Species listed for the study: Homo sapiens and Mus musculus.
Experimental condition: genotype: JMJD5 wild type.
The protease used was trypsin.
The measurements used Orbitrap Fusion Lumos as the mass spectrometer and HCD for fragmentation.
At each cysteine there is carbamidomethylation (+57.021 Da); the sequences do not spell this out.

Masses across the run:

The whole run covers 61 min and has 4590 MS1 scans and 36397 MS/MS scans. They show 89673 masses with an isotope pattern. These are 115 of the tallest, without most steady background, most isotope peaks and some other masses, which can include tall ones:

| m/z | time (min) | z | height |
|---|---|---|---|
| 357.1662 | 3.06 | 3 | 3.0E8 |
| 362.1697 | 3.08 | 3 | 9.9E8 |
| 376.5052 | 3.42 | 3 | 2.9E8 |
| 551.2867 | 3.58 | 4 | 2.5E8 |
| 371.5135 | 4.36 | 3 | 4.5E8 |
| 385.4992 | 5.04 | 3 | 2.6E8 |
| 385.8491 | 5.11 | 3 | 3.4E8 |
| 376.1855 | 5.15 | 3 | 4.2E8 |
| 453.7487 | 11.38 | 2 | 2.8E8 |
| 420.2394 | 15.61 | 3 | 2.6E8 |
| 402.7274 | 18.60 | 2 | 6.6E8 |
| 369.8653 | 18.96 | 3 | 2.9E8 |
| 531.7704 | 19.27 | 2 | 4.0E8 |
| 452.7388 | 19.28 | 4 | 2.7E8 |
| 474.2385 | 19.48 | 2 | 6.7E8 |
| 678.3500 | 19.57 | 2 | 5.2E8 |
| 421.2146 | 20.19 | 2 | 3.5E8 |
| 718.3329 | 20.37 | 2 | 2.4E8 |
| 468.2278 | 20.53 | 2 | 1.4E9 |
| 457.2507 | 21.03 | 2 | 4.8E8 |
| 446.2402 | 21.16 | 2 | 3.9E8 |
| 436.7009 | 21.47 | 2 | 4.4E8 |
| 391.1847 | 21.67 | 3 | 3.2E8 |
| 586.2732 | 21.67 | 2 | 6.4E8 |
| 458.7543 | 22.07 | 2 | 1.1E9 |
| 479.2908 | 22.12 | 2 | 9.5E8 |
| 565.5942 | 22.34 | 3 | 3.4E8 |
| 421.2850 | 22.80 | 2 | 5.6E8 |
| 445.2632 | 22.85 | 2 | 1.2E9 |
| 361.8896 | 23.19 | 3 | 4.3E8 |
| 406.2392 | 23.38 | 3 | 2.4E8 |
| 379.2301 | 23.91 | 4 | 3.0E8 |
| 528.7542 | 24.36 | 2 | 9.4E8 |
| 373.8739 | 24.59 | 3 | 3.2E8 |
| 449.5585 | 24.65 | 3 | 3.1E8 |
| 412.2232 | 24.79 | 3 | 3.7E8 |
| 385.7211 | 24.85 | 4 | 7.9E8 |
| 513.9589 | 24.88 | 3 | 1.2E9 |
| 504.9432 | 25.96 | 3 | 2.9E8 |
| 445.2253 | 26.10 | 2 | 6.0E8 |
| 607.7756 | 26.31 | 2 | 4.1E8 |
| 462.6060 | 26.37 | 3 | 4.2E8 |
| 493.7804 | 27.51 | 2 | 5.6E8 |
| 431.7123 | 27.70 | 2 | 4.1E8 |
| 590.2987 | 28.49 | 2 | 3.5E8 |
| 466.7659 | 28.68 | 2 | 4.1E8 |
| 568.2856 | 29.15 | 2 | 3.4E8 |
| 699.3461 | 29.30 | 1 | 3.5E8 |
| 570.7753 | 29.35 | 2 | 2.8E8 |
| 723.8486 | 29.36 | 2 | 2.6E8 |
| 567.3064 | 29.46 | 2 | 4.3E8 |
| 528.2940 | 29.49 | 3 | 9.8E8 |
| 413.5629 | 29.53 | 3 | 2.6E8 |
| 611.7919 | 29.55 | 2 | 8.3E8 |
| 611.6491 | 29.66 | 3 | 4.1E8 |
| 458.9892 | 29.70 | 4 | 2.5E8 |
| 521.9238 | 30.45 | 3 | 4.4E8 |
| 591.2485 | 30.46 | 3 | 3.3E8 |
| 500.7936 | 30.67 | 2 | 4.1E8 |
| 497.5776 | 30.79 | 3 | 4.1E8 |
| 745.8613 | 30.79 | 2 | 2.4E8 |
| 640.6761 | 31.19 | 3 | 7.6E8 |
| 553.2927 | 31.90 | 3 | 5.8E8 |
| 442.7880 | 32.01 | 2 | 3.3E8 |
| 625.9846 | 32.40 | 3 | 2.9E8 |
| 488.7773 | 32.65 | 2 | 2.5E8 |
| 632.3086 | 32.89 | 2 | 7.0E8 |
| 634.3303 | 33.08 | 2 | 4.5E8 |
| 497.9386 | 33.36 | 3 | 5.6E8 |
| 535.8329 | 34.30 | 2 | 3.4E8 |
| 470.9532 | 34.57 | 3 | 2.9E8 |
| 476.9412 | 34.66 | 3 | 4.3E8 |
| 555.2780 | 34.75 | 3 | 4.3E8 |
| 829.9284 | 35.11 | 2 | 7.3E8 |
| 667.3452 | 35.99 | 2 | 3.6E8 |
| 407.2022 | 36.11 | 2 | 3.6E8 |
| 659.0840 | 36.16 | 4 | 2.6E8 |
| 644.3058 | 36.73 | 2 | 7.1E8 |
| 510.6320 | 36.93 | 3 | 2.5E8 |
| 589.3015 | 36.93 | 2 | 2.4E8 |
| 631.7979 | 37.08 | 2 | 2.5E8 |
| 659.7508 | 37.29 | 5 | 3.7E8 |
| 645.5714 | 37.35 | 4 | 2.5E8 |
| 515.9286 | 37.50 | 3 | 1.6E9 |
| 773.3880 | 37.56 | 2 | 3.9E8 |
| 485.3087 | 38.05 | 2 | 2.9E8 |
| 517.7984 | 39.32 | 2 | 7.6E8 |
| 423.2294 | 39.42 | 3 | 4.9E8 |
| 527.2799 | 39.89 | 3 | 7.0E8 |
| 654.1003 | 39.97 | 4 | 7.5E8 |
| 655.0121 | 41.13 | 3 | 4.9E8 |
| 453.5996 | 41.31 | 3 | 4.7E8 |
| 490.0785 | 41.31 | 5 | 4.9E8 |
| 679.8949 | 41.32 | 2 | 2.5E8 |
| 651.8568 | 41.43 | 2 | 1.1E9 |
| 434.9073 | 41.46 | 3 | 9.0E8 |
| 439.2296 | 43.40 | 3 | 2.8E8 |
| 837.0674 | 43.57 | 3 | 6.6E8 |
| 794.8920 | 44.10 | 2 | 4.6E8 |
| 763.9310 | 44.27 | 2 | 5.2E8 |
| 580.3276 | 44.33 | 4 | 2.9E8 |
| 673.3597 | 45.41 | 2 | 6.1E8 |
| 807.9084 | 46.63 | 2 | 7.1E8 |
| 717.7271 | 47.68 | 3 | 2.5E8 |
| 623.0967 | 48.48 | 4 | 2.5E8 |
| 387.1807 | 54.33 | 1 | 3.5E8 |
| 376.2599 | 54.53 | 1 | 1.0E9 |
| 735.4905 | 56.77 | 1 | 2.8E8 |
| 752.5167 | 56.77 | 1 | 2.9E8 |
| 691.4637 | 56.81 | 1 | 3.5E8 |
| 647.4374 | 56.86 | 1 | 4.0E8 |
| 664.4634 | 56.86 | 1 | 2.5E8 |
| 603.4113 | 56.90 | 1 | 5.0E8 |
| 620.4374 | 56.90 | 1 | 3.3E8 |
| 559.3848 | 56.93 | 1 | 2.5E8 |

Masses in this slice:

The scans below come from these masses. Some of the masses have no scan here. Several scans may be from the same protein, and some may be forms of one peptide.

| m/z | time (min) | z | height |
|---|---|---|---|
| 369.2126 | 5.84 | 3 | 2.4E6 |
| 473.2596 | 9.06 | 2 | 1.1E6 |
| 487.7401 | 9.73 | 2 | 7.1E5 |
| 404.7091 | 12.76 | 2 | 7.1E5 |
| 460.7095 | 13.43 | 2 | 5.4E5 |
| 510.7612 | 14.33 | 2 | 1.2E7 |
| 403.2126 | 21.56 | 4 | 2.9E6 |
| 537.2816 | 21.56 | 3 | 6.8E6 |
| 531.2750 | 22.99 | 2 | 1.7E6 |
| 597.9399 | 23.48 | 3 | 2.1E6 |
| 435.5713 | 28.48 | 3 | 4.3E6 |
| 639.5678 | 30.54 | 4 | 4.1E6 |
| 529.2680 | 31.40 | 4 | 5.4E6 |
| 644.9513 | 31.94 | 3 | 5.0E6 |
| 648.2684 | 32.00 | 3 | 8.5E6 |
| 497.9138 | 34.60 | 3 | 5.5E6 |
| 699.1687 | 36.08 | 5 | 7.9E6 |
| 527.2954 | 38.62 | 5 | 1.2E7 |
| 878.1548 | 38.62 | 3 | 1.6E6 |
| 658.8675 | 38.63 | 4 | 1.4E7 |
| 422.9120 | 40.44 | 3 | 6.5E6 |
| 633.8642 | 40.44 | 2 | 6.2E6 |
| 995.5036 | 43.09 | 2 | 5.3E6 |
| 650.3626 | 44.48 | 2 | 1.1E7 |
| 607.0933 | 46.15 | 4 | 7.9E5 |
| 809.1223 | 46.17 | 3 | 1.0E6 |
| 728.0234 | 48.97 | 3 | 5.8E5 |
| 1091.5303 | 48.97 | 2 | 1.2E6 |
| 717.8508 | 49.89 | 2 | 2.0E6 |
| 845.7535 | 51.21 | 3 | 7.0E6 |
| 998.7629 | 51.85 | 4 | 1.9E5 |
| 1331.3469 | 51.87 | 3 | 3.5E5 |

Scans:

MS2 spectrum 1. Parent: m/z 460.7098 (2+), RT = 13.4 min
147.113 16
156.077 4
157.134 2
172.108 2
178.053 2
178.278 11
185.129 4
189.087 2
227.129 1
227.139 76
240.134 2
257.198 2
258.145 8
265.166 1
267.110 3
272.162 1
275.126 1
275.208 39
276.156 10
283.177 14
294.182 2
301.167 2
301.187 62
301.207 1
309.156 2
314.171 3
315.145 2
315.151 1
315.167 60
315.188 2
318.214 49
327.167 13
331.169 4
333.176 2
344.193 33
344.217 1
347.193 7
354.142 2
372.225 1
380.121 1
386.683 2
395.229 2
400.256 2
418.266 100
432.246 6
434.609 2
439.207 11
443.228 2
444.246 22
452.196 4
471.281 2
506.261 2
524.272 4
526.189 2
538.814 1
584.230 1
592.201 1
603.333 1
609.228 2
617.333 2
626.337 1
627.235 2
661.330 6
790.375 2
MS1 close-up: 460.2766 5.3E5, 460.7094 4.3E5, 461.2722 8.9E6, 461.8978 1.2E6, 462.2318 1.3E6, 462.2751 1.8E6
Proposed peptides:
1. [Carbamyl]-SEHETFK (prob. 35%)
From: Signal-induced proliferation-associated 1-like protein 2 (SIPA1L2, Q9P2F8), if the peptide is right
Peak assignments:
mz,ion
147.113,y1
294.182,y2
395.229,y3
524.272,y4
661.330,y5
331.169,y5(2+)
790.375,y6
526.189,b4
627.235,b5
506.261,y4-H2O
386.683,y6-H2O(2+)
609.228,b5-H2O
452.196,prec-NH3(2+)

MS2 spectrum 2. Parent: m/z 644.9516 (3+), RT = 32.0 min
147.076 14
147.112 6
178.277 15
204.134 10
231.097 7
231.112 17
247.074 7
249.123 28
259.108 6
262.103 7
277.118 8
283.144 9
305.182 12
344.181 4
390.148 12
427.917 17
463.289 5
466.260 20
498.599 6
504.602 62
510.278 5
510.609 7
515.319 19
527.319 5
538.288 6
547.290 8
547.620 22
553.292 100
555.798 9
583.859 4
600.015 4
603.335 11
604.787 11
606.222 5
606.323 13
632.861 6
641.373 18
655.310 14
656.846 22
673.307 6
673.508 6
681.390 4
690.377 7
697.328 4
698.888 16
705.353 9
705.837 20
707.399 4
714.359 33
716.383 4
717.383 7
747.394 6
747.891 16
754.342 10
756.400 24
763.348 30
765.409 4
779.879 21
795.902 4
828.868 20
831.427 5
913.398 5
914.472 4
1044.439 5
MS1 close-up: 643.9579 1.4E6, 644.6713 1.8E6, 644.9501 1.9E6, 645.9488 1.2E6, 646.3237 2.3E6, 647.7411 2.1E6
Proposed peptides:
1. EFMDTTGERSPS[Phospho]PLTGK (prob. 65%)
2. EFMDTTGERS[Phospho]PSPLTGK (prob. 35%)
From: Signal-induced proliferation-associated 1-like protein 2 (SIPA1L2, Q9P2F8)
Peak assignments (best match):
mz,ion
147.112,y1
204.134,y2
305.182,y3
515.319,y5
604.787,y11(2+)
655.310,y12(2+)
705.837,y13(2+)
763.348,y14(2+)
828.868,y15(2+)
277.118,b2
681.390,y7-H3PO4
555.798,y11-H3PO4(2+)
606.323,y12-H3PO4(2+)
656.846,y13-H3PO4(2+)
697.328,y13-NH3(2+)
714.359,y14-H3PO4(2+)
754.342,y14-H2O(2+)
779.879,y15-H3PO4(2+)
259.108,b2-H2O
390.148,b3-H2O
606.222,b5-H2O
249.123,a2

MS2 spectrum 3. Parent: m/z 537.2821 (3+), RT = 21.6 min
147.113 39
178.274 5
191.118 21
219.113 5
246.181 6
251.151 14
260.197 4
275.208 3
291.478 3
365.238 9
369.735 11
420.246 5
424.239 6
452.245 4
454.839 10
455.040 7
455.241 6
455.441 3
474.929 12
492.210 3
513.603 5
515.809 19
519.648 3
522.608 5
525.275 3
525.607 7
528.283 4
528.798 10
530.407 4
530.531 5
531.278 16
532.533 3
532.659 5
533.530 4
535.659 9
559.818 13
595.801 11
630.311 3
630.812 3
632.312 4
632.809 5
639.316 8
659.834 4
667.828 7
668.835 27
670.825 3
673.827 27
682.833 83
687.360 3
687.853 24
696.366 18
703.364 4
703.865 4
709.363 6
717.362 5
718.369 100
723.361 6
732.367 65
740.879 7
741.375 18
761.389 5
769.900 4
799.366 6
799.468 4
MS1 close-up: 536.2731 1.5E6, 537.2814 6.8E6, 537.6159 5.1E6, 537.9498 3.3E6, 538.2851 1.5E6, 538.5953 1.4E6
Proposed peptides:
1. AFGTDRVRTGESSVK (prob. 99%)
From: Transcription regulator protein BACH1 (BACH1, O14867)
Peak assignments:
mz,ion
147.113,y1
246.181,y2
420.246,y4
559.818,y10(2+)
696.366,y13(2+)
769.900,y14(2+)
513.603,y14(3+)
219.113,b2
492.210,b5
452.245,b8(2+)
531.278,b10(2+)
595.801,b11(2+)
639.316,b12(2+)
682.833,b13(2+)
732.367,b14(2+)
687.360,y13-H2O(2+)
687.853,y13-NH3(2+)
761.389,y14-NH3(2+)
673.827,b13-H2O(2+)
723.361,b14-H2O(2+)
191.118,a2

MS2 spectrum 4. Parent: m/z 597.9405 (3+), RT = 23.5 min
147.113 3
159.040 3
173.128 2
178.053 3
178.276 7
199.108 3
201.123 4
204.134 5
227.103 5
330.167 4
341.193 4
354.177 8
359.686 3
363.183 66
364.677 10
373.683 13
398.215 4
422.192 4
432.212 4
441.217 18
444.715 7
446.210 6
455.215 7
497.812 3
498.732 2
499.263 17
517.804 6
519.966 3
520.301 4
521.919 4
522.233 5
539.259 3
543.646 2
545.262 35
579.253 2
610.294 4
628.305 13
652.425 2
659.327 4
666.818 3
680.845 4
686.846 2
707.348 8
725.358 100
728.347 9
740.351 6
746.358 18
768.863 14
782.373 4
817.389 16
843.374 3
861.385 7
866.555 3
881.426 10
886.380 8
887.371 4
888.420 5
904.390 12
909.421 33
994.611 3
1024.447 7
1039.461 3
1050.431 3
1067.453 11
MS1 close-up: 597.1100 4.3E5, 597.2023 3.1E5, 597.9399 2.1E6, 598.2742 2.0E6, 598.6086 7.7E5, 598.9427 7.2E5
Proposed peptides:
1. [Carbamyl]-DPGFRNSSYPETGHGK (prob. 90%)
From: Cyclin-dependent kinase 17 (CDK17, Q00537)
Peak assignments:
mz,ion
147.113,y1
204.134,y2
341.193,y3
398.215,y4
499.263,y5
628.305,y6
725.358,y7
363.183,y7(2+)
888.420,y8
444.715,y8(2+)
666.818,y12(2+)
740.351,y13(2+)
768.863,y14(2+)
817.389,y15(2+)
545.262,y15(3+)
159.040,b1
904.390,b8
1067.453,b9
610.294,y6-H2O
707.348,y7-H2O
354.177,y7-H2O(2+)
886.380,b8-H2O
887.371,b8-NH3
1050.431,b9-NH3
1039.461,a9
199.108,internal-PE-CO
227.103,internal-PE
522.233,internal-PETGH
579.253,internal-PETGHG
659.327,internal-PGFRNS

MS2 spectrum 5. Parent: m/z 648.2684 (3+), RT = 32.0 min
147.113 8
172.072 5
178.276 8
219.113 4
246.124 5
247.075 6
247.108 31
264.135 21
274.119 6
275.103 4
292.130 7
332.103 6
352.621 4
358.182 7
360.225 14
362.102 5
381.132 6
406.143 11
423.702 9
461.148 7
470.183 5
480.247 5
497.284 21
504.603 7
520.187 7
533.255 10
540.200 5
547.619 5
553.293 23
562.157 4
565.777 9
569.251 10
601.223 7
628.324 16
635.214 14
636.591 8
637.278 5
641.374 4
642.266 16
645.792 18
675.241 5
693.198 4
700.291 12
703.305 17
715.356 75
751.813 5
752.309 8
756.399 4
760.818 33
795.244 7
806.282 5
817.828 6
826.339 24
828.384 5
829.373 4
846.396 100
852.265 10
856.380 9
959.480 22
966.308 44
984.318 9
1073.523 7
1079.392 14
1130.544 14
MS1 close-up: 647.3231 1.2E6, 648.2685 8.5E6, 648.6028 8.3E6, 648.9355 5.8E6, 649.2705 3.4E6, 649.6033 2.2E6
Proposed peptides:
1. QYMDDCGNIMSMHNVK (prob. 99%)
From: Cyclin-dependent kinase 17 (CDK17, Q00537)
Peak assignments:
mz,ion
147.113,y1
360.225,y3
497.284,y4
628.324,y5
715.356,y6
358.182,y6(2+)
846.396,y7
423.702,y7(2+)
959.480,y8
480.247,y8(2+)
1073.523,y9
1130.544,y10
565.777,y10(2+)
645.792,y11(2+)
703.305,y12(2+)
760.818,y13(2+)
826.339,y14(2+)
292.130,b2
984.318,b8
828.384,y7-H2O
829.373,y7-NH3
637.278,y11-NH3(2+)
751.813,y13-H2O(2+)
752.309,y13-NH3(2+)
817.828,y14-NH3(2+)
274.119,b2-H2O
275.103,b2-NH3
406.143,b3-NH3
520.187,b4-H2O
635.214,b5-H2O
795.244,b6-H2O
852.265,b7-H2O
966.308,b8-H2O
1079.392,b9-H2O
264.135,a2
642.266,prec-H2O(3+)
172.072,internal-GN
247.075,internal-MD
332.103,internal-CGN
362.102,internal-MDD
470.183,internal-SMHN

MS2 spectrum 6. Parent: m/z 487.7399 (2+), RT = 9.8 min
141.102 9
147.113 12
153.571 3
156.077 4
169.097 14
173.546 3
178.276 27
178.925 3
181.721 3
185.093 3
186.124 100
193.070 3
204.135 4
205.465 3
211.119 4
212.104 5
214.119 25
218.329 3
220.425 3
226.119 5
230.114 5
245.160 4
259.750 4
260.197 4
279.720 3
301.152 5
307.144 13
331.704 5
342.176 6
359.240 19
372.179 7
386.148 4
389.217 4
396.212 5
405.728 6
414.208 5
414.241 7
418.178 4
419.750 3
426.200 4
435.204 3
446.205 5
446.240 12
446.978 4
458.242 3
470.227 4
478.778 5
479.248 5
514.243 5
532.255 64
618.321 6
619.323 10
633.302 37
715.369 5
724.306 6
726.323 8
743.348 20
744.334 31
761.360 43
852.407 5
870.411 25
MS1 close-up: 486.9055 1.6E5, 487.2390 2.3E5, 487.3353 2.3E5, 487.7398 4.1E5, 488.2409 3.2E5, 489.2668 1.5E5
Proposed peptides:
1. NVQTPQCK (prob. 99%)
From: Transcription regulator protein BACH1 (BACH1, O14867)
Peak assignments:
mz,ion
147.113,y1
307.144,y2
435.204,y3
532.255,y4
633.302,y5
761.360,y6
214.119,b2
342.176,b3
418.178,y3-NH3
514.243,y4-H2O
743.348,y6-H2O
744.334,y6-NH3
372.179,y6-H2O(2+)
426.200,b4-NH3
186.124,a2
212.104,internal-QT-H2O
226.119,internal-PQ
230.114,internal-QT
386.148,internal-PQC

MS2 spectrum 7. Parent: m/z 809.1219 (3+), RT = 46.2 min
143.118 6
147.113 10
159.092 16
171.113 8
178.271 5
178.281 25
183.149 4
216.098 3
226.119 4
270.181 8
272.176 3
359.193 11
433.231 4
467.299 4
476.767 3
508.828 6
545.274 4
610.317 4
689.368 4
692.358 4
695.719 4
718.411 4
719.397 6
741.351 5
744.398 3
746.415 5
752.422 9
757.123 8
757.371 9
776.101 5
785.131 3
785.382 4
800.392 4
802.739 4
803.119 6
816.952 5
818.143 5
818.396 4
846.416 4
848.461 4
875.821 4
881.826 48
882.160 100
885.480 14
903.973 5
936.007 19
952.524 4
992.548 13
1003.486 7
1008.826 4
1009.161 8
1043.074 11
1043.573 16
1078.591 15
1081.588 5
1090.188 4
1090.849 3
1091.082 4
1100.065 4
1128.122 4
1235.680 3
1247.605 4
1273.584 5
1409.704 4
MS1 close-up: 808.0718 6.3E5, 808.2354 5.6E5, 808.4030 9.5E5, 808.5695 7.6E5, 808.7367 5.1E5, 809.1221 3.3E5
Proposed peptides:
1. VAVATLTHEQMIDLLRTSVTVK (prob. 90%)
From: Signal-induced proliferation-associated 1-like protein 2 (SIPA1L2, Q9P2F8)
Peak assignments:
mz,ion
147.113,y1
508.828,y9(2+)
816.952,y14(2+)
885.480,y15(2+)
936.007,y16(2+)
992.548,y17(2+)
1043.074,y18(2+)
1078.591,y19(2+)
719.397,y19(3+)
1128.122,y20(2+)
752.422,y20(3+)
776.101,y21(3+)
171.113,b2
270.181,b3
1409.704,b13
1081.588,b20-H2O(2+)
143.118,a2
803.119,prec-H2O(3+)
1043.573,y18(2+) M+1

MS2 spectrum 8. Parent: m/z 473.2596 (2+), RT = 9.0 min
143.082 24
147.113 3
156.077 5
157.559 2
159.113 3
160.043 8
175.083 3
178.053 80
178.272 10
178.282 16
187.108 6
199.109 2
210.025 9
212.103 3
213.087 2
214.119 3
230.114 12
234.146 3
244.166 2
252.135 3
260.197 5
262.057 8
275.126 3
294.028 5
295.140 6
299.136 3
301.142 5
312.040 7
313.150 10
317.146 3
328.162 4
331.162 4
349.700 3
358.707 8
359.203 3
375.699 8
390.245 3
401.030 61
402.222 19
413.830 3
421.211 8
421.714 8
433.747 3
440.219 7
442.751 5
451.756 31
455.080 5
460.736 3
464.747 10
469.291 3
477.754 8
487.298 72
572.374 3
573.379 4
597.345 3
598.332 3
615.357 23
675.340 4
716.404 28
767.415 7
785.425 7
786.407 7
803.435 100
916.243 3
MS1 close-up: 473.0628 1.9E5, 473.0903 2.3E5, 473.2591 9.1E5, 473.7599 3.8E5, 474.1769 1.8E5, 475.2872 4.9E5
Proposed peptides:
1. [Carbamyl]-VSTQPRSK (prob. 85%)
From: Protein LTV1 homolog (LTV1, Q96GA3)
Peak assignments:
mz,ion
147.113,y1
234.146,y2
390.245,y3
487.298,y4
615.357,y5
716.404,y6
358.707,y6(2+)
803.435,y7
402.222,y7(2+)
143.082,b1
230.114,b2
331.162,b3
469.291,y4-H2O
597.345,y5-H2O
598.332,y5-NH3
349.700,y6-H2O(2+)
785.425,y7-H2O
786.407,y7-NH3
212.103,b2-H2O
313.150,b3-H2O
464.747,prec-NH3(2+)
299.136,internal-STQ-H2O
317.146,internal-STQ

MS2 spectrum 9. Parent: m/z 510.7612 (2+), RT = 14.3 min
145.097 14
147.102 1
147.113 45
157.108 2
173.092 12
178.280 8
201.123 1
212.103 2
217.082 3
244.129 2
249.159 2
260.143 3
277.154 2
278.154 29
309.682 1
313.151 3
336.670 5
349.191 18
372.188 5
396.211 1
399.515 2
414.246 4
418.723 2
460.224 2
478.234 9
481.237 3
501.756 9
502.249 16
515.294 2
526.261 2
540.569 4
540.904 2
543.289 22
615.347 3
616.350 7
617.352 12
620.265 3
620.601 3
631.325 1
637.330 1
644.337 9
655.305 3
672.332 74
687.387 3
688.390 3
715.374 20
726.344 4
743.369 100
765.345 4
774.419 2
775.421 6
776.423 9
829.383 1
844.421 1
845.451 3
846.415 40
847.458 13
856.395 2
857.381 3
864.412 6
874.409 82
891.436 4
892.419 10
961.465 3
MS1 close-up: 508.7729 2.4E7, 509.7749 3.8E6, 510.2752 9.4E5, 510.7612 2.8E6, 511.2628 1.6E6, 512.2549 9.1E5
Proposed peptides:
1. RVSAEEAMK (prob. 99%)
From: Cyclin-dependent kinase 17 (CDK17, Q00537)
Peak assignments:
mz,ion
147.113,y1
278.154,y2
349.191,y3
478.234,y4
765.345,y7
864.412,y8
414.246,b4
543.289,b5
672.332,b6
336.670,b6(2+)
743.369,b7
372.188,b7(2+)
874.409,b8
260.143,y2-H2O
460.224,y4-H2O
526.261,b5-NH3
655.305,b6-NH3
726.344,b7-NH3
856.395,b8-H2O
857.381,b8-NH3
515.294,a5
644.337,a6
715.374,a7
846.415,a8
501.756,prec-H2O(2+)
502.249,prec-NH3(2+)

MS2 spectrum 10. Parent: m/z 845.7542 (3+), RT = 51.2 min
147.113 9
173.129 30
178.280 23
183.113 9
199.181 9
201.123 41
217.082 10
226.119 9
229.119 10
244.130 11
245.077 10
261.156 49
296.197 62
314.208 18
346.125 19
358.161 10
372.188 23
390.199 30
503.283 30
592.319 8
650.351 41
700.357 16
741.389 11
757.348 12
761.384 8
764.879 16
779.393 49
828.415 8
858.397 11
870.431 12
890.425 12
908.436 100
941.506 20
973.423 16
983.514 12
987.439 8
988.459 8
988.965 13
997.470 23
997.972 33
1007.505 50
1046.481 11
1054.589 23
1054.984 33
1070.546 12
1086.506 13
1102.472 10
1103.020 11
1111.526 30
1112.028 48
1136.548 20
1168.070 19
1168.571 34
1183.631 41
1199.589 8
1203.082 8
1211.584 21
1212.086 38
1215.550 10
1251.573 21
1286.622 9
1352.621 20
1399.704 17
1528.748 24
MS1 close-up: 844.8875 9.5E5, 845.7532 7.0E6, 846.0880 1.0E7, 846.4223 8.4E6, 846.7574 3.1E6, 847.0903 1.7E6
Proposed peptides:
1. LSLLDQRDLETDEVEEFLENK (prob. 99%)
From: Transcription regulator protein BACH1 (BACH1, O14867)
Peak assignments:
mz,ion
147.113,y1
261.156,y2
390.199,y3
503.283,y4
650.351,y5
779.393,y6
908.436,y7
1007.505,y8
1136.548,y9
1251.573,y10
1352.621,y11
997.470,y16(2+)
1054.984,y17(2+)
1111.526,y18(2+)
1168.070,y19(2+)
1211.584,y20(2+)
201.123,b2
314.208,b3
941.506,b8
1054.589,b9
1183.631,b10
592.319,b10(2+)
1399.704,b12
700.357,b12(2+)
1528.748,b13
764.879,b13(2+)
244.130,y2-NH3
372.188,y3-H2O
761.384,y6-H2O
890.425,y7-H2O
988.459,y16-H2O(2+)
988.965,y16-NH3(2+)
1046.481,y17-NH3(2+)
1103.020,y18-NH3(2+)
1203.082,y20-NH3(2+)
183.113,b2-H2O
296.197,b3-H2O
173.129,a2
217.082,internal-TD
229.119,internal-LD
245.077,internal-DE
346.125,internal-ETD
358.161,internal-DLE
997.972,y16(2+) M+1
1112.028,y18(2+) M+1
1168.571,y19(2+) M+1
1212.086,y20(2+) M+1

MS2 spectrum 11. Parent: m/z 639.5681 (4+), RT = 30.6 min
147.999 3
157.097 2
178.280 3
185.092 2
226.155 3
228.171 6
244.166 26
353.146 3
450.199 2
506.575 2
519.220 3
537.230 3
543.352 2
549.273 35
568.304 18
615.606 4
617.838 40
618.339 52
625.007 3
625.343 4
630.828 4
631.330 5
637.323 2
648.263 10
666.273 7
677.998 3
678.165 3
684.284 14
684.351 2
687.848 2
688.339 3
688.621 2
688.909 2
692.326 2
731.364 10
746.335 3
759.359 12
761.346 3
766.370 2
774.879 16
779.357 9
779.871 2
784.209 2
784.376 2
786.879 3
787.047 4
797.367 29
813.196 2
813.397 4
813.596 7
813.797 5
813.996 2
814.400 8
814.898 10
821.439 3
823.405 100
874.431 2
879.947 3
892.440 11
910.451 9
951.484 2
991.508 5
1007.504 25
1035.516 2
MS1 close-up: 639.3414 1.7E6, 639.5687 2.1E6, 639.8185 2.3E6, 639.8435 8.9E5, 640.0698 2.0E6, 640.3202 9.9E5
Proposed peptides:
1. EPSGPSELIPSSTFSAHNRREEK (prob. 90%)
From: Protein LTV1 homolog (LTV1, Q96GA3)
Peak assignments:
mz,ion
637.323,y10(2+)
687.848,y11(2+)
731.364,y12(2+)
774.879,y13(2+)
823.405,y14(2+)
549.273,y14(3+)
879.947,y15(2+)
684.284,b7
797.367,b8
910.451,b9
1007.504,b10
766.370,y13-NH3(2+)
814.400,y14-H2O(2+)
814.898,y14-NH3(2+)
1035.516,y18-H2O(2+)
353.146,b4-H2O
450.199,b5-H2O
537.230,b6-H2O
666.273,b7-H2O
779.357,b8-H2O
892.440,b9-H2O
157.097,internal-PS-CO
185.092,internal-PS

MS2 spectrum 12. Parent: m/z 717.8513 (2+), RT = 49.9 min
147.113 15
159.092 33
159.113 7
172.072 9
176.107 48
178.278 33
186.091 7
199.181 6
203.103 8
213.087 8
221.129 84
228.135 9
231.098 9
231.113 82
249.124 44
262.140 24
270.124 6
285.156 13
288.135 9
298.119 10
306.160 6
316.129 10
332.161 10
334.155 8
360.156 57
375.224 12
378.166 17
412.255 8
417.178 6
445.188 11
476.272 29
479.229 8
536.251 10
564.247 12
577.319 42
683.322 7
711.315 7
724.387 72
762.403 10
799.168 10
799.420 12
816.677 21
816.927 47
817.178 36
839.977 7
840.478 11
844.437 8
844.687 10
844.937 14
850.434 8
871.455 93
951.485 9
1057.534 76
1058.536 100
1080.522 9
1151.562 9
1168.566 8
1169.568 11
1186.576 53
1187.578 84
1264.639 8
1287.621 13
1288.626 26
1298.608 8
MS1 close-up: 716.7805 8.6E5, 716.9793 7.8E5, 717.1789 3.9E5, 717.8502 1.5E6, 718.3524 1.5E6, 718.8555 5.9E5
Proposed peptides:
1. FTEWFFTTIDK (prob. 99%)
From: Signal-induced proliferation-associated 1-like protein 2 (SIPA1L2, Q9P2F8)
Peak assignments:
mz,ion
147.113,y1
262.140,y2
375.224,y3
476.272,y4
577.319,y5
724.387,y6
871.455,y7
1057.534,y8
1186.576,y9
1287.621,y10
249.124,b2
378.166,b3
564.247,b4
711.315,b5
1168.566,y9-H2O
231.113,b2-H2O
360.156,b3-H2O
221.129,a2
536.251,a4
683.322,a5
203.103,internal-TT
213.087,internal-TE-H2O
231.098,internal-TE
288.135,internal-EW-CO
298.119,internal-EW-H2O
306.160,internal-WF-CO
316.129,internal-EW
334.155,internal-WF
417.178,internal-TEW
159.092,imm W
1058.536,y8 M+1
1169.568,y9-H2O M+1

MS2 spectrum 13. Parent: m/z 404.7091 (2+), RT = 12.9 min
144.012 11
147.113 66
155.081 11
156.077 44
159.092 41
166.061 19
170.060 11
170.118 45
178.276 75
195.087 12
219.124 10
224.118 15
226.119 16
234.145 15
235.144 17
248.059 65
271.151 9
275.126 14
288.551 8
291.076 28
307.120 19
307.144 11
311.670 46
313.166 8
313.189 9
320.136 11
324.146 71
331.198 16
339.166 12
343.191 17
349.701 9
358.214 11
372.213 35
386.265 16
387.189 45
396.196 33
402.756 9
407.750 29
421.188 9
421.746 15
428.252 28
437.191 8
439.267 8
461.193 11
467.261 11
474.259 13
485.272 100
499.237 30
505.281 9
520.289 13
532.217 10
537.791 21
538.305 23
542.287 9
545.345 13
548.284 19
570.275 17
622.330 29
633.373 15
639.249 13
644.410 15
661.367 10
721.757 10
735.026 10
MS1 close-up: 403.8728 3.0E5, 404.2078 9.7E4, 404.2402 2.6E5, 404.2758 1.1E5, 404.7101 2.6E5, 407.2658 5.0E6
Proposed peptides:
1. WHGPPSK (prob. 99%)
From: Signal-induced proliferation-associated 1-like protein 2 (SIPA1L2, Q9P2F8)
Peak assignments:
mz,ion
147.113,y1
234.145,y2
331.198,y3
428.252,y4
485.272,y5
622.330,y6
311.670,y6(2+)
324.146,b2
313.189,y3-H2O
467.261,y5-H2O
396.196,prec-NH3(2+)
339.166,internal-GPPS
159.092,imm W

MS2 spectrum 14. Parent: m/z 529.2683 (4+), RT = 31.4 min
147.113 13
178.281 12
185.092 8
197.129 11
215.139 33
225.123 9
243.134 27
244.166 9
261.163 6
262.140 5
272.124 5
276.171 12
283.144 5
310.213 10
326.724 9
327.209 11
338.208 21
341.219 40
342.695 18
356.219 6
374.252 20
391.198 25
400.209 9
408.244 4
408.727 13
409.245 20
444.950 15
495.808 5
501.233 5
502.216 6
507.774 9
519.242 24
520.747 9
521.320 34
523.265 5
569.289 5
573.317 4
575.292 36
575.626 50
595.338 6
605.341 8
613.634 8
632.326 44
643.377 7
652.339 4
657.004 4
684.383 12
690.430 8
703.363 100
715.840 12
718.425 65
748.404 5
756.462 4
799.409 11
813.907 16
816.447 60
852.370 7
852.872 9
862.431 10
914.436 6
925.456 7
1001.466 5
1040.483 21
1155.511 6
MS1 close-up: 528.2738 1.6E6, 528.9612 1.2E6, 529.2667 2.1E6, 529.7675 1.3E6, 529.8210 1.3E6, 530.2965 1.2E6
Proposed peptides:
1. FKDPPRIMQSDDYFARK (prob. 99%)
From: Signal-induced proliferation-associated 1-like protein 2 (SIPA1L2, Q9P2F8)
Peak assignments:
mz,ion
147.113,y1
374.252,y3
521.320,y4
261.163,y4(2+)
684.383,y5
342.695,y5(2+)
799.409,y6
400.209,y6(2+)
914.436,y7
1001.466,y8
501.233,y8(2+)
813.907,y13(2+)
862.431,y14(2+)
575.292,y14(3+)
613.634,y15(3+)
276.171,b2
391.198,b3
715.840,b12(2+)
595.338,internal-PPRIM
575.626,y14(3+) M+1
Another precursor seems to contribute: ELIALQEDK (2+, m/z 529.79): b2 243.134, y2 262.140, b3 356.219, y4 519.242, y5 632.326, y6 703.363, y7 816.447

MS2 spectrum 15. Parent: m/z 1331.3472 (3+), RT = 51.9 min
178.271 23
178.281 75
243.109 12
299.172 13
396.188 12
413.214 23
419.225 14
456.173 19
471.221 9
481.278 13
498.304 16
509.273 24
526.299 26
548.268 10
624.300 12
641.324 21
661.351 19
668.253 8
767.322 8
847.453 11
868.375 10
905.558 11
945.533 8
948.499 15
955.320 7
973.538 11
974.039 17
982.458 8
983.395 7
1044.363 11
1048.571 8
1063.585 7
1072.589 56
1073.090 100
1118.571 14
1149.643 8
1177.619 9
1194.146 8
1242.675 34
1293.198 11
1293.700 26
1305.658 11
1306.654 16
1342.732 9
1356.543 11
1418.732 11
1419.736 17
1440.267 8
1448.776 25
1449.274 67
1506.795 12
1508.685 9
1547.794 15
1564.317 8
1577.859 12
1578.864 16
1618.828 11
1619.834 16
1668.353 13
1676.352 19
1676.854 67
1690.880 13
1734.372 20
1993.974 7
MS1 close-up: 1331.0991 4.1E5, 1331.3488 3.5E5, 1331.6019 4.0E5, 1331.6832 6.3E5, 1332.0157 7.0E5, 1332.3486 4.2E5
Proposed peptides:
1. GLQNIDPENDPDVTPGSVPTGPTINTTIQDVNRYLLK (prob. 90%)
From: Trinucleotide repeat-containing gene 6C protein (TNRC6C, Q9HCJ0)
Peak assignments:
mz,ion
905.558,y7
1577.859,y13
973.538,y17(2+)
1072.589,y19(2+)
1194.146,y22(2+)
1242.675,y23(2+)
1293.198,y24(2+)
1342.732,y25(2+)
1448.776,y27(2+)
1676.352,y31(2+)
299.172,b3
413.214,b4
526.299,b5
641.324,b6
1508.685,b14
1063.585,y19-H2O(2+)
1440.267,y27-NH3(2+)
1618.828,y30-H2O(2+)
396.188,b4-NH3
509.273,b5-NH3
624.300,b6-NH3
498.304,a5
456.173,internal-DPEN
471.221,internal-QNID
668.253,internal-PENDPD
974.039,y17(2+) M+1
1073.090,y19(2+) M+1
1293.700,y24(2+) M+1
1449.274,y27(2+) M+1
1578.864,y13 M+1
1676.854,y31(2+) M+1

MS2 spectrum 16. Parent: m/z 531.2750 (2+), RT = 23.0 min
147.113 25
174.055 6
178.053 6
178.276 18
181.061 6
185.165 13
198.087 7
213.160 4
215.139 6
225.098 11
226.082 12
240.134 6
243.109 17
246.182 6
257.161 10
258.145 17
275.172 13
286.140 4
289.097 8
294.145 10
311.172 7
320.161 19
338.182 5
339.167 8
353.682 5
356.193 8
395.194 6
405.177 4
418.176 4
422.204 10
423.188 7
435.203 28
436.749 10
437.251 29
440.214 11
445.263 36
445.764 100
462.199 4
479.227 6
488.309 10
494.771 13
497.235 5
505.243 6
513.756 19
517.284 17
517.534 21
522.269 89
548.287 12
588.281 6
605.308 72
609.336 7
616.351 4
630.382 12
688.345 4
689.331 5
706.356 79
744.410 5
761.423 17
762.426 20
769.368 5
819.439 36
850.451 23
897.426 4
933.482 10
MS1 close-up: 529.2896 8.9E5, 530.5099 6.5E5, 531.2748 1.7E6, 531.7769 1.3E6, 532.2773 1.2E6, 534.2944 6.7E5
Proposed peptides:
1. QNLTGLCQK (prob. 99%)
From: Transcription regulator protein BACH1 (BACH1, O14867)
Peak assignments:
mz,ion
147.113,y1
275.172,y2
435.203,y3
548.287,y4
605.308,y5
706.356,y6
353.682,y6(2+)
819.439,y7
933.482,y8
243.109,b2
356.193,b3
257.161,y2-H2O
258.145,y2-NH3
418.176,y3-NH3
588.281,y5-NH3
688.345,y6-H2O
689.331,y6-NH3
225.098,b2-H2O
226.082,b2-NH3
338.182,b3-H2O
339.167,b3-NH3
440.214,b4-NH3
497.235,b5-NH3
609.336,b6-H2O
769.368,b7-H2O
897.426,b8-H2O
522.269,prec-H2O(2+)
215.139,internal-LT
289.097,internal-CQ

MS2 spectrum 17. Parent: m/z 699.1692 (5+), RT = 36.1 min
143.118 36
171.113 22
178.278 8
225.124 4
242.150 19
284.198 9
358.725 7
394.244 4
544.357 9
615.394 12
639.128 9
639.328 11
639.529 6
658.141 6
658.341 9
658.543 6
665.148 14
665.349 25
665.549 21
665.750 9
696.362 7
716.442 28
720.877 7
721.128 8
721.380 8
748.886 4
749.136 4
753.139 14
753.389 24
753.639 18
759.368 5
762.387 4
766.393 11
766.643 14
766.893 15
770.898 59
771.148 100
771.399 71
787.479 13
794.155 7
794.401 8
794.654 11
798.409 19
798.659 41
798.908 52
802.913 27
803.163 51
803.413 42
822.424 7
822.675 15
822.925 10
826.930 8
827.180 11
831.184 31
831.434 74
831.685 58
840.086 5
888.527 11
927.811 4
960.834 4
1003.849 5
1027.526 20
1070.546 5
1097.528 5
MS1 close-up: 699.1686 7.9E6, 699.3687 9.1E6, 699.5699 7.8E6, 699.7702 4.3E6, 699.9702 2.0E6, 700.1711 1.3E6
Proposed peptides:
1. AVLQAEVQHLRQDNMRLQEESQTATAQLRK (prob. 90%)
From: Signal-induced proliferation-associated 1-like protein 2 (SIPA1L2, Q9P2F8)
Peak assignments:
mz,ion
544.357,y4
615.394,y5
716.442,y6
358.725,y6(2+)
787.479,y7
394.244,y7(2+)
888.527,y8
927.811,y23(3+)
960.834,y24(3+)
1003.849,y25(3+)
1027.526,y26(3+)
665.148,y28(5+)
171.113,b2
284.198,b3
143.118,a2
665.349,y28(5+) M+1
665.549,y28(5+) M+2
665.750,y28(5+) M+3

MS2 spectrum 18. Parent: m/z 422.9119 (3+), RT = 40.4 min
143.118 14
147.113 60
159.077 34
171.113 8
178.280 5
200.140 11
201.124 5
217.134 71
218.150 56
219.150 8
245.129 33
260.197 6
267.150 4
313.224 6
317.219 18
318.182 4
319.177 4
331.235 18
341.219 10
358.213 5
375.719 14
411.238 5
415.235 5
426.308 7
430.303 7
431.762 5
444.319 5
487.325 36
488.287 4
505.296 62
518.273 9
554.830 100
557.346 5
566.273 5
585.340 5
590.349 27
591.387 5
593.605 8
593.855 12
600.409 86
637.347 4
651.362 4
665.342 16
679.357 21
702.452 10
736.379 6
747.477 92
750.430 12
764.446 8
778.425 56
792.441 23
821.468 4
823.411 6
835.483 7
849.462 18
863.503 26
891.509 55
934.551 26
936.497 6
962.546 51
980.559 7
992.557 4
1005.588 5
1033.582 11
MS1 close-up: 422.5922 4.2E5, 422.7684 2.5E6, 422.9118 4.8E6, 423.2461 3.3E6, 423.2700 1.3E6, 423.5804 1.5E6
Proposed peptides:
1. SAVFRDFLLAK (prob. 99%)
From: Signal-induced proliferation-associated 1-like protein 2 (SIPA1L2, Q9P2F8)
Peak assignments:
mz,ion
147.113,y1
218.150,y2
331.235,y3
444.319,y4
591.387,y5
431.762,y7(2+)
505.296,y8(2+)
554.830,y9(2+)
590.349,y10(2+)
159.077,b2
823.411,b7
936.497,b8
200.140,y2-H2O
201.124,y2-NH3
313.224,y3-H2O
426.308,y4-H2O
992.557,y8-NH3
318.182,internal-AVF
518.273,internal-VFRD
566.273,internal-FRDF

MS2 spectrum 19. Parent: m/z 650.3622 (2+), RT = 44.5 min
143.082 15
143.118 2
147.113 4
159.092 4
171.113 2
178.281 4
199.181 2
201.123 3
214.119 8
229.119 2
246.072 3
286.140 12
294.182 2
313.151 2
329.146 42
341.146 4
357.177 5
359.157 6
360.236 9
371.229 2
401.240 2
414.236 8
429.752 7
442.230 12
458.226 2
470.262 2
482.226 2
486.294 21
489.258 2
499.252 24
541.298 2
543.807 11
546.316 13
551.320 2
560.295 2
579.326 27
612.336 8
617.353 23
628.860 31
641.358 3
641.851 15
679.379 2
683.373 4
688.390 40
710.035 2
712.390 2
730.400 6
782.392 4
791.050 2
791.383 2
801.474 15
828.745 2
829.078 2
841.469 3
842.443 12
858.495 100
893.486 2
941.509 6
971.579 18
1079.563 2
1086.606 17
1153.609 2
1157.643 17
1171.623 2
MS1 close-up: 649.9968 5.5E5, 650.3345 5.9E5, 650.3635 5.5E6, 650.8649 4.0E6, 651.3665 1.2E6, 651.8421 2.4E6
Proposed peptides:
1. [Carbamyl]-VADIGLAAWGRK (prob. 90%)
From: Adenosylhomocysteinase (AHCY, P23526)
Peak assignments:
mz,ion
147.113,y1
360.236,y3
546.316,y4
617.353,y5
688.390,y6
801.474,y7
401.240,y7(2+)
858.495,y8
429.752,y8(2+)
971.579,y9
486.294,y9(2+)
1086.606,y10
543.807,y10(2+)
1157.643,y11
579.326,y11(2+)
143.082,b1
214.119,b2
329.146,b3
442.230,b4
499.252,b5
612.336,b6
683.373,b7
1153.609,b11
841.469,y8-NH3
414.236,a4
641.358,prec-H2O(2+)
641.851,prec-NH3(2+)
143.118,internal-IG-CO
171.113,internal-IG
201.123,internal-DI-CO
229.119,internal-DI
286.140,internal-DIG
357.177,internal-ADIG
159.092,imm W

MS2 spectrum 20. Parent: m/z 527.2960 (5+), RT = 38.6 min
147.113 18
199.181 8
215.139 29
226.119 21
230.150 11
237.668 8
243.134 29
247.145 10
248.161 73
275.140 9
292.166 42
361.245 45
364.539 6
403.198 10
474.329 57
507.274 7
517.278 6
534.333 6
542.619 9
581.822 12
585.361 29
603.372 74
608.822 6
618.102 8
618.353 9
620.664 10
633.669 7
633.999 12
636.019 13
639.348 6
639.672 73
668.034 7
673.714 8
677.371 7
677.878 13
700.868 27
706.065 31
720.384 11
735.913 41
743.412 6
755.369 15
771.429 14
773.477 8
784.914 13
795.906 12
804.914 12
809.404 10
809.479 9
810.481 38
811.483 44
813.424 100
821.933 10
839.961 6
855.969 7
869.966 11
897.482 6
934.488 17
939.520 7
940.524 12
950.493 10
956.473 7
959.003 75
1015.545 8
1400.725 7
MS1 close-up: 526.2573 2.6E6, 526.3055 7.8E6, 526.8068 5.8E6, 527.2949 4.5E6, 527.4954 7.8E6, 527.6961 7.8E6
Proposed peptides:
1. YKPQPLINHAPRLDSEGIELITK (prob. 99%)
From: Cyclin-dependent kinase 17 (CDK17, Q00537)
Peak assignments:
mz,ion
147.113,y1
248.161,y2
361.245,y3
474.329,y4
237.668,y4(2+)
603.372,y5
773.477,y7
735.913,y13(2+)
771.429,y14(2+)
839.961,y15(2+)
636.019,y17(3+)
673.714,y18(3+)
706.065,y19(3+)
292.166,b2
517.278,b4
364.539,b9(3+)
581.822,b10(2+)
620.664,b16(3+)
959.003,b17(2+)
639.672,b17(3+)
1015.545,b18(2+)
677.371,b18(3+)
720.384,b19(3+)
230.150,y2-H2O
585.361,y5-H2O
275.140,b2-NH3
950.493,b17-NH3(2+)
215.139,internal-IT
226.119,internal-PQ
243.134,internal-IE

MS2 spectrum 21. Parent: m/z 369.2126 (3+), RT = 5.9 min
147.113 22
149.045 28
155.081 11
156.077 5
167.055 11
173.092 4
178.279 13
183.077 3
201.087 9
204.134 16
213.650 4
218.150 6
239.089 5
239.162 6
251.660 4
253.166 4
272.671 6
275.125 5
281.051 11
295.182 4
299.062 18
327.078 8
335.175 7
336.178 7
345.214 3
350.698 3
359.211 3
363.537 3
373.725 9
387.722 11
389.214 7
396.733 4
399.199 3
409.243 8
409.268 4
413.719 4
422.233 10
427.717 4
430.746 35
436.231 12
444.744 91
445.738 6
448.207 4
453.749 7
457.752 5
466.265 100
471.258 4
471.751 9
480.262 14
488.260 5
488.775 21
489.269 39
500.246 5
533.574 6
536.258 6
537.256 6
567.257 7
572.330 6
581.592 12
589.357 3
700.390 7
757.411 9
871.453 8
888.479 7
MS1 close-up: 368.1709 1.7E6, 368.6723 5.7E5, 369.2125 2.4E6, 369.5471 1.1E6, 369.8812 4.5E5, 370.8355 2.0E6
Proposed peptides:
1. LRRYQGNAK (prob. 99%)
From: Transcription regulator protein BACH1 (BACH1, O14867)
Peak assignments:
mz,ion
147.113,y1
218.150,y2
389.214,y4
213.650,b3(2+)
589.357,b4
295.182,b4(2+)
359.211,b5(2+)
387.722,b6(2+)
888.479,b7
444.744,b7(2+)
480.262,b8(2+)
500.246,y5-NH3
488.260,y8-NH3(2+)
253.166,b2-NH3
409.268,b3-NH3
572.330,b4-NH3
700.390,b5-NH3
350.698,b5-NH3(2+)
757.411,b6-NH3
871.453,b7-NH3
436.231,b7-NH3(2+)
471.258,b8-H2O(2+)
471.751,b8-NH3(2+)
363.537,prec-NH3(3+)

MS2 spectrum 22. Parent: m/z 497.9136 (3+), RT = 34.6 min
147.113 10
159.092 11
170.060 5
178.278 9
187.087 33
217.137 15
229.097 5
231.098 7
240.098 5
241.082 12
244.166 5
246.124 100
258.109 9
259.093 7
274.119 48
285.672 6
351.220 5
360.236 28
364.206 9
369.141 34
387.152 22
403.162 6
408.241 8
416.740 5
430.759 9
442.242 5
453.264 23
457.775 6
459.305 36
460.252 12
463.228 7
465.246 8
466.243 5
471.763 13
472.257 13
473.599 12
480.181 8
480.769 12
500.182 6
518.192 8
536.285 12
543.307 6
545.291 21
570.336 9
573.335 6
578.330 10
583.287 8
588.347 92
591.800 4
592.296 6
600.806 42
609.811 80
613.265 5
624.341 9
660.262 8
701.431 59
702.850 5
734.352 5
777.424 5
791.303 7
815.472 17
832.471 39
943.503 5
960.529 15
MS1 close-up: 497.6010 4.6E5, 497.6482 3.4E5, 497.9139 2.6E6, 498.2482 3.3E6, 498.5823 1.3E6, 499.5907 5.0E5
Proposed peptides:
1. SWEEQMIEVGRK (prob. 99%)
From: Transcription factor A, mitochondrial (TFAM, Q00059)
Peak assignments:
mz,ion
147.113,y1
360.236,y3
459.305,y4
588.347,y5
701.431,y6
351.220,y6(2+)
832.471,y7
416.740,y7(2+)
960.529,y8
480.769,y8(2+)
545.291,y9(2+)
609.811,y10(2+)
702.850,y11(2+)
274.119,b2
403.162,b3
660.262,b5
791.303,b6
570.336,y5-H2O
285.672,y5-H2O(2+)
943.503,y8-NH3
471.763,y8-H2O(2+)
472.257,y8-NH3(2+)
536.285,y9-H2O(2+)
600.806,y10-H2O(2+)
246.124,a2
231.098,internal-EE-CO
240.098,internal-EQ-H2O
241.082,internal-EE-H2O
258.109,internal-EQ
259.093,internal-EE
369.141,internal-EEQ-H2O
387.152,internal-EEQ
442.242,internal-EVGR
518.192,internal-EEQM
159.092,imm W

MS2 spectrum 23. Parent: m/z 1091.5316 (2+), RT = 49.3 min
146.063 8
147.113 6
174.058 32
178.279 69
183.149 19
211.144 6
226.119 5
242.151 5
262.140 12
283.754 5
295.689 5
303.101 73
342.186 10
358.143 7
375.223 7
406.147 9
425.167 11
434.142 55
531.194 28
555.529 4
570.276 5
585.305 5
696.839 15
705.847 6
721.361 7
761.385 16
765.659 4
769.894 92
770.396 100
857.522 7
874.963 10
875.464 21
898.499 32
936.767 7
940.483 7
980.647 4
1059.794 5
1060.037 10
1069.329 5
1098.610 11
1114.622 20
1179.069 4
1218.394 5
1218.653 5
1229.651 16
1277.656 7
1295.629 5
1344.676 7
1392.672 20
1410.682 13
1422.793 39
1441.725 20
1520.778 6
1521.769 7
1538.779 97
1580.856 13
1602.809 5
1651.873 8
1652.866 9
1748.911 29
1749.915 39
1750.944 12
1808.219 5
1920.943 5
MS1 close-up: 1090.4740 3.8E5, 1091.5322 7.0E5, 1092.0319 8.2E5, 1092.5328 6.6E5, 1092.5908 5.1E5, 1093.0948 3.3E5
Proposed peptides:
1. [Acetyl]-MEMPLPPDDQELRNVIDK (prob. 99%)
From: Calcium homeostasis endoplasmic reticulum protein (CHERP, Q8IWX8)
Peak assignments:
mz,ion
147.113,y1
262.140,y2
375.223,y3
857.522,y7
1114.622,y9
1229.651,y10
1344.676,y11
1441.725,y12
1538.779,y13
769.894,y13(2+)
1651.873,y14
1748.911,y15
874.963,y15(2+)
940.483,y16(2+)
174.058,b1
303.101,b2
434.142,b3
531.194,b4
1520.778,y13-H2O
761.385,y13-NH3(2+)
146.063,a1
406.147,a3
183.149,internal-PL-CO
211.144,internal-PL
342.186,internal-MPL
358.143,internal-EMP
425.167,internal-PPDD
770.396,y13(2+) M+1
1521.769,y13-H2O M+1
1652.866,y14 M+1
1749.915,y15 M+1
Another precursor seems to contribute: TPSFGISAPQVSIPDVNVNLK (2+, m/z 1092.09): y8 898.499, y10 1098.610, y13 1422.793, y15 1580.856

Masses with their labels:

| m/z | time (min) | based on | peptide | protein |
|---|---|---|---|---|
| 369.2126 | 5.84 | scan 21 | LRRYQGNAK | BACH1 |
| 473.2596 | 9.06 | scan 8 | [Carbamyl]-VSTQPRSK | LTV1 |
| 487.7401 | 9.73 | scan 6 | NVQTPQCK | BACH1 |
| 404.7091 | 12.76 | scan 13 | WHGPPSK | SIPA1L2 |
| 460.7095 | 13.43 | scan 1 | [Carbamyl]-SEHETFK (only a guess) | SIPA1L2, if the peptide is right |
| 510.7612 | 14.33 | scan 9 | RVSAEEAMK | CDK17 |
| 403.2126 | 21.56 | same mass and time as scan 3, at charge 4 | AFGTDRVRTGESSVK | BACH1 |
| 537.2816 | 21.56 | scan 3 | AFGTDRVRTGESSVK | BACH1 |
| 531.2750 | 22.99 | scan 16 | QNLTGLCQK | BACH1 |
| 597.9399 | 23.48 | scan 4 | [Carbamyl]-DPGFRNSSYPETGHGK | CDK17 |
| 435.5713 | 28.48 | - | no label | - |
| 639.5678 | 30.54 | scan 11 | EPSGPSELIPSSTFSAHNRREEK | LTV1 |
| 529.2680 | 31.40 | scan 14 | FKDPPRIMQSDDYFARK | SIPA1L2 |
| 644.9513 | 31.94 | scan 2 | EFMDTTGERSPS[Phospho]PLTGK (site uncertain) | SIPA1L2 |
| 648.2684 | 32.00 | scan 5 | QYMDDCGNIMSMHNVK | CDK17 |
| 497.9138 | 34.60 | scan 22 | SWEEQMIEVGRK | TFAM |
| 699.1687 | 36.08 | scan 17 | AVLQAEVQHLRQDNMRLQEESQTATAQLRK | SIPA1L2 |
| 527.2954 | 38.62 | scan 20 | YKPQPLINHAPRLDSEGIELITK | CDK17 |
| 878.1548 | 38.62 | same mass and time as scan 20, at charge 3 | YKPQPLINHAPRLDSEGIELITK | CDK17 |
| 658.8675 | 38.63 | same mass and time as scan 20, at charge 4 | YKPQPLINHAPRLDSEGIELITK | CDK17 |
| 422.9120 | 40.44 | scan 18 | SAVFRDFLLAK | SIPA1L2 |
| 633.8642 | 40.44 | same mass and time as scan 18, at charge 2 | SAVFRDFLLAK | SIPA1L2 |
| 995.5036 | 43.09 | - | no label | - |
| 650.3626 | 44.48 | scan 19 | [Carbamyl]-VADIGLAAWGRK | AHCY |
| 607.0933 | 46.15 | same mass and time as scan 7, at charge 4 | VAVATLTHEQMIDLLRTSVTVK | SIPA1L2 |
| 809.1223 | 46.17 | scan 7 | VAVATLTHEQMIDLLRTSVTVK | SIPA1L2 |
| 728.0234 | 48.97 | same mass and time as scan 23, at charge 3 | [Acetyl]-MEMPLPPDDQELRNVIDK | CHERP |
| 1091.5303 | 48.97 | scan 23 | [Acetyl]-MEMPLPPDDQELRNVIDK | CHERP |
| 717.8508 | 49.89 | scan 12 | FTEWFFTTIDK | SIPA1L2 |
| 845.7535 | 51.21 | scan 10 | LSLLDQRDLETDEVEEFLENK | BACH1 |
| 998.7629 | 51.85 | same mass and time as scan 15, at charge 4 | GLQNIDPENDPDVTPGSVPTGPTINTTIQDVNRYLLK | TNRC6C |
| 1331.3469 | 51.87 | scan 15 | GLQNIDPENDPDVTPGSVPTGPTINTTIQDVNRYLLK | TNRC6C |

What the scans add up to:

- Scans 2, 7, 12, 13, 14, 17 and 18: 7 peptides of Signal-induced proliferation-associated 1-like protein 2 (SIPA1L2, Q9P2F8). These scans cover residues 21-37, 773-783, 997-1018, 1183-1189, 1641-1657 and 1680-1720 of its 1722 residues. Scan 1 may belong here too.
- Scans 3, 6, 10, 16 and 21: 5 peptides of Transcription regulator protein BACH1 (BACH1, O14867). These scans cover residues 157-194, 233-247 and 615-623 of its 736 residues.
- Scans 4, 5, 9 and 20: 4 peptides of Cyclin-dependent kinase 17 (CDK17, Q00537). These scans cover residues 276-291, 430-452, 461-469 and 500-515 of its 523 residues.
- Scans 8 and 11: 2 peptides of Protein LTV1 homolog (LTV1, Q96GA3). These scans cover residues 74-96 and 413-420 of its 475 residues.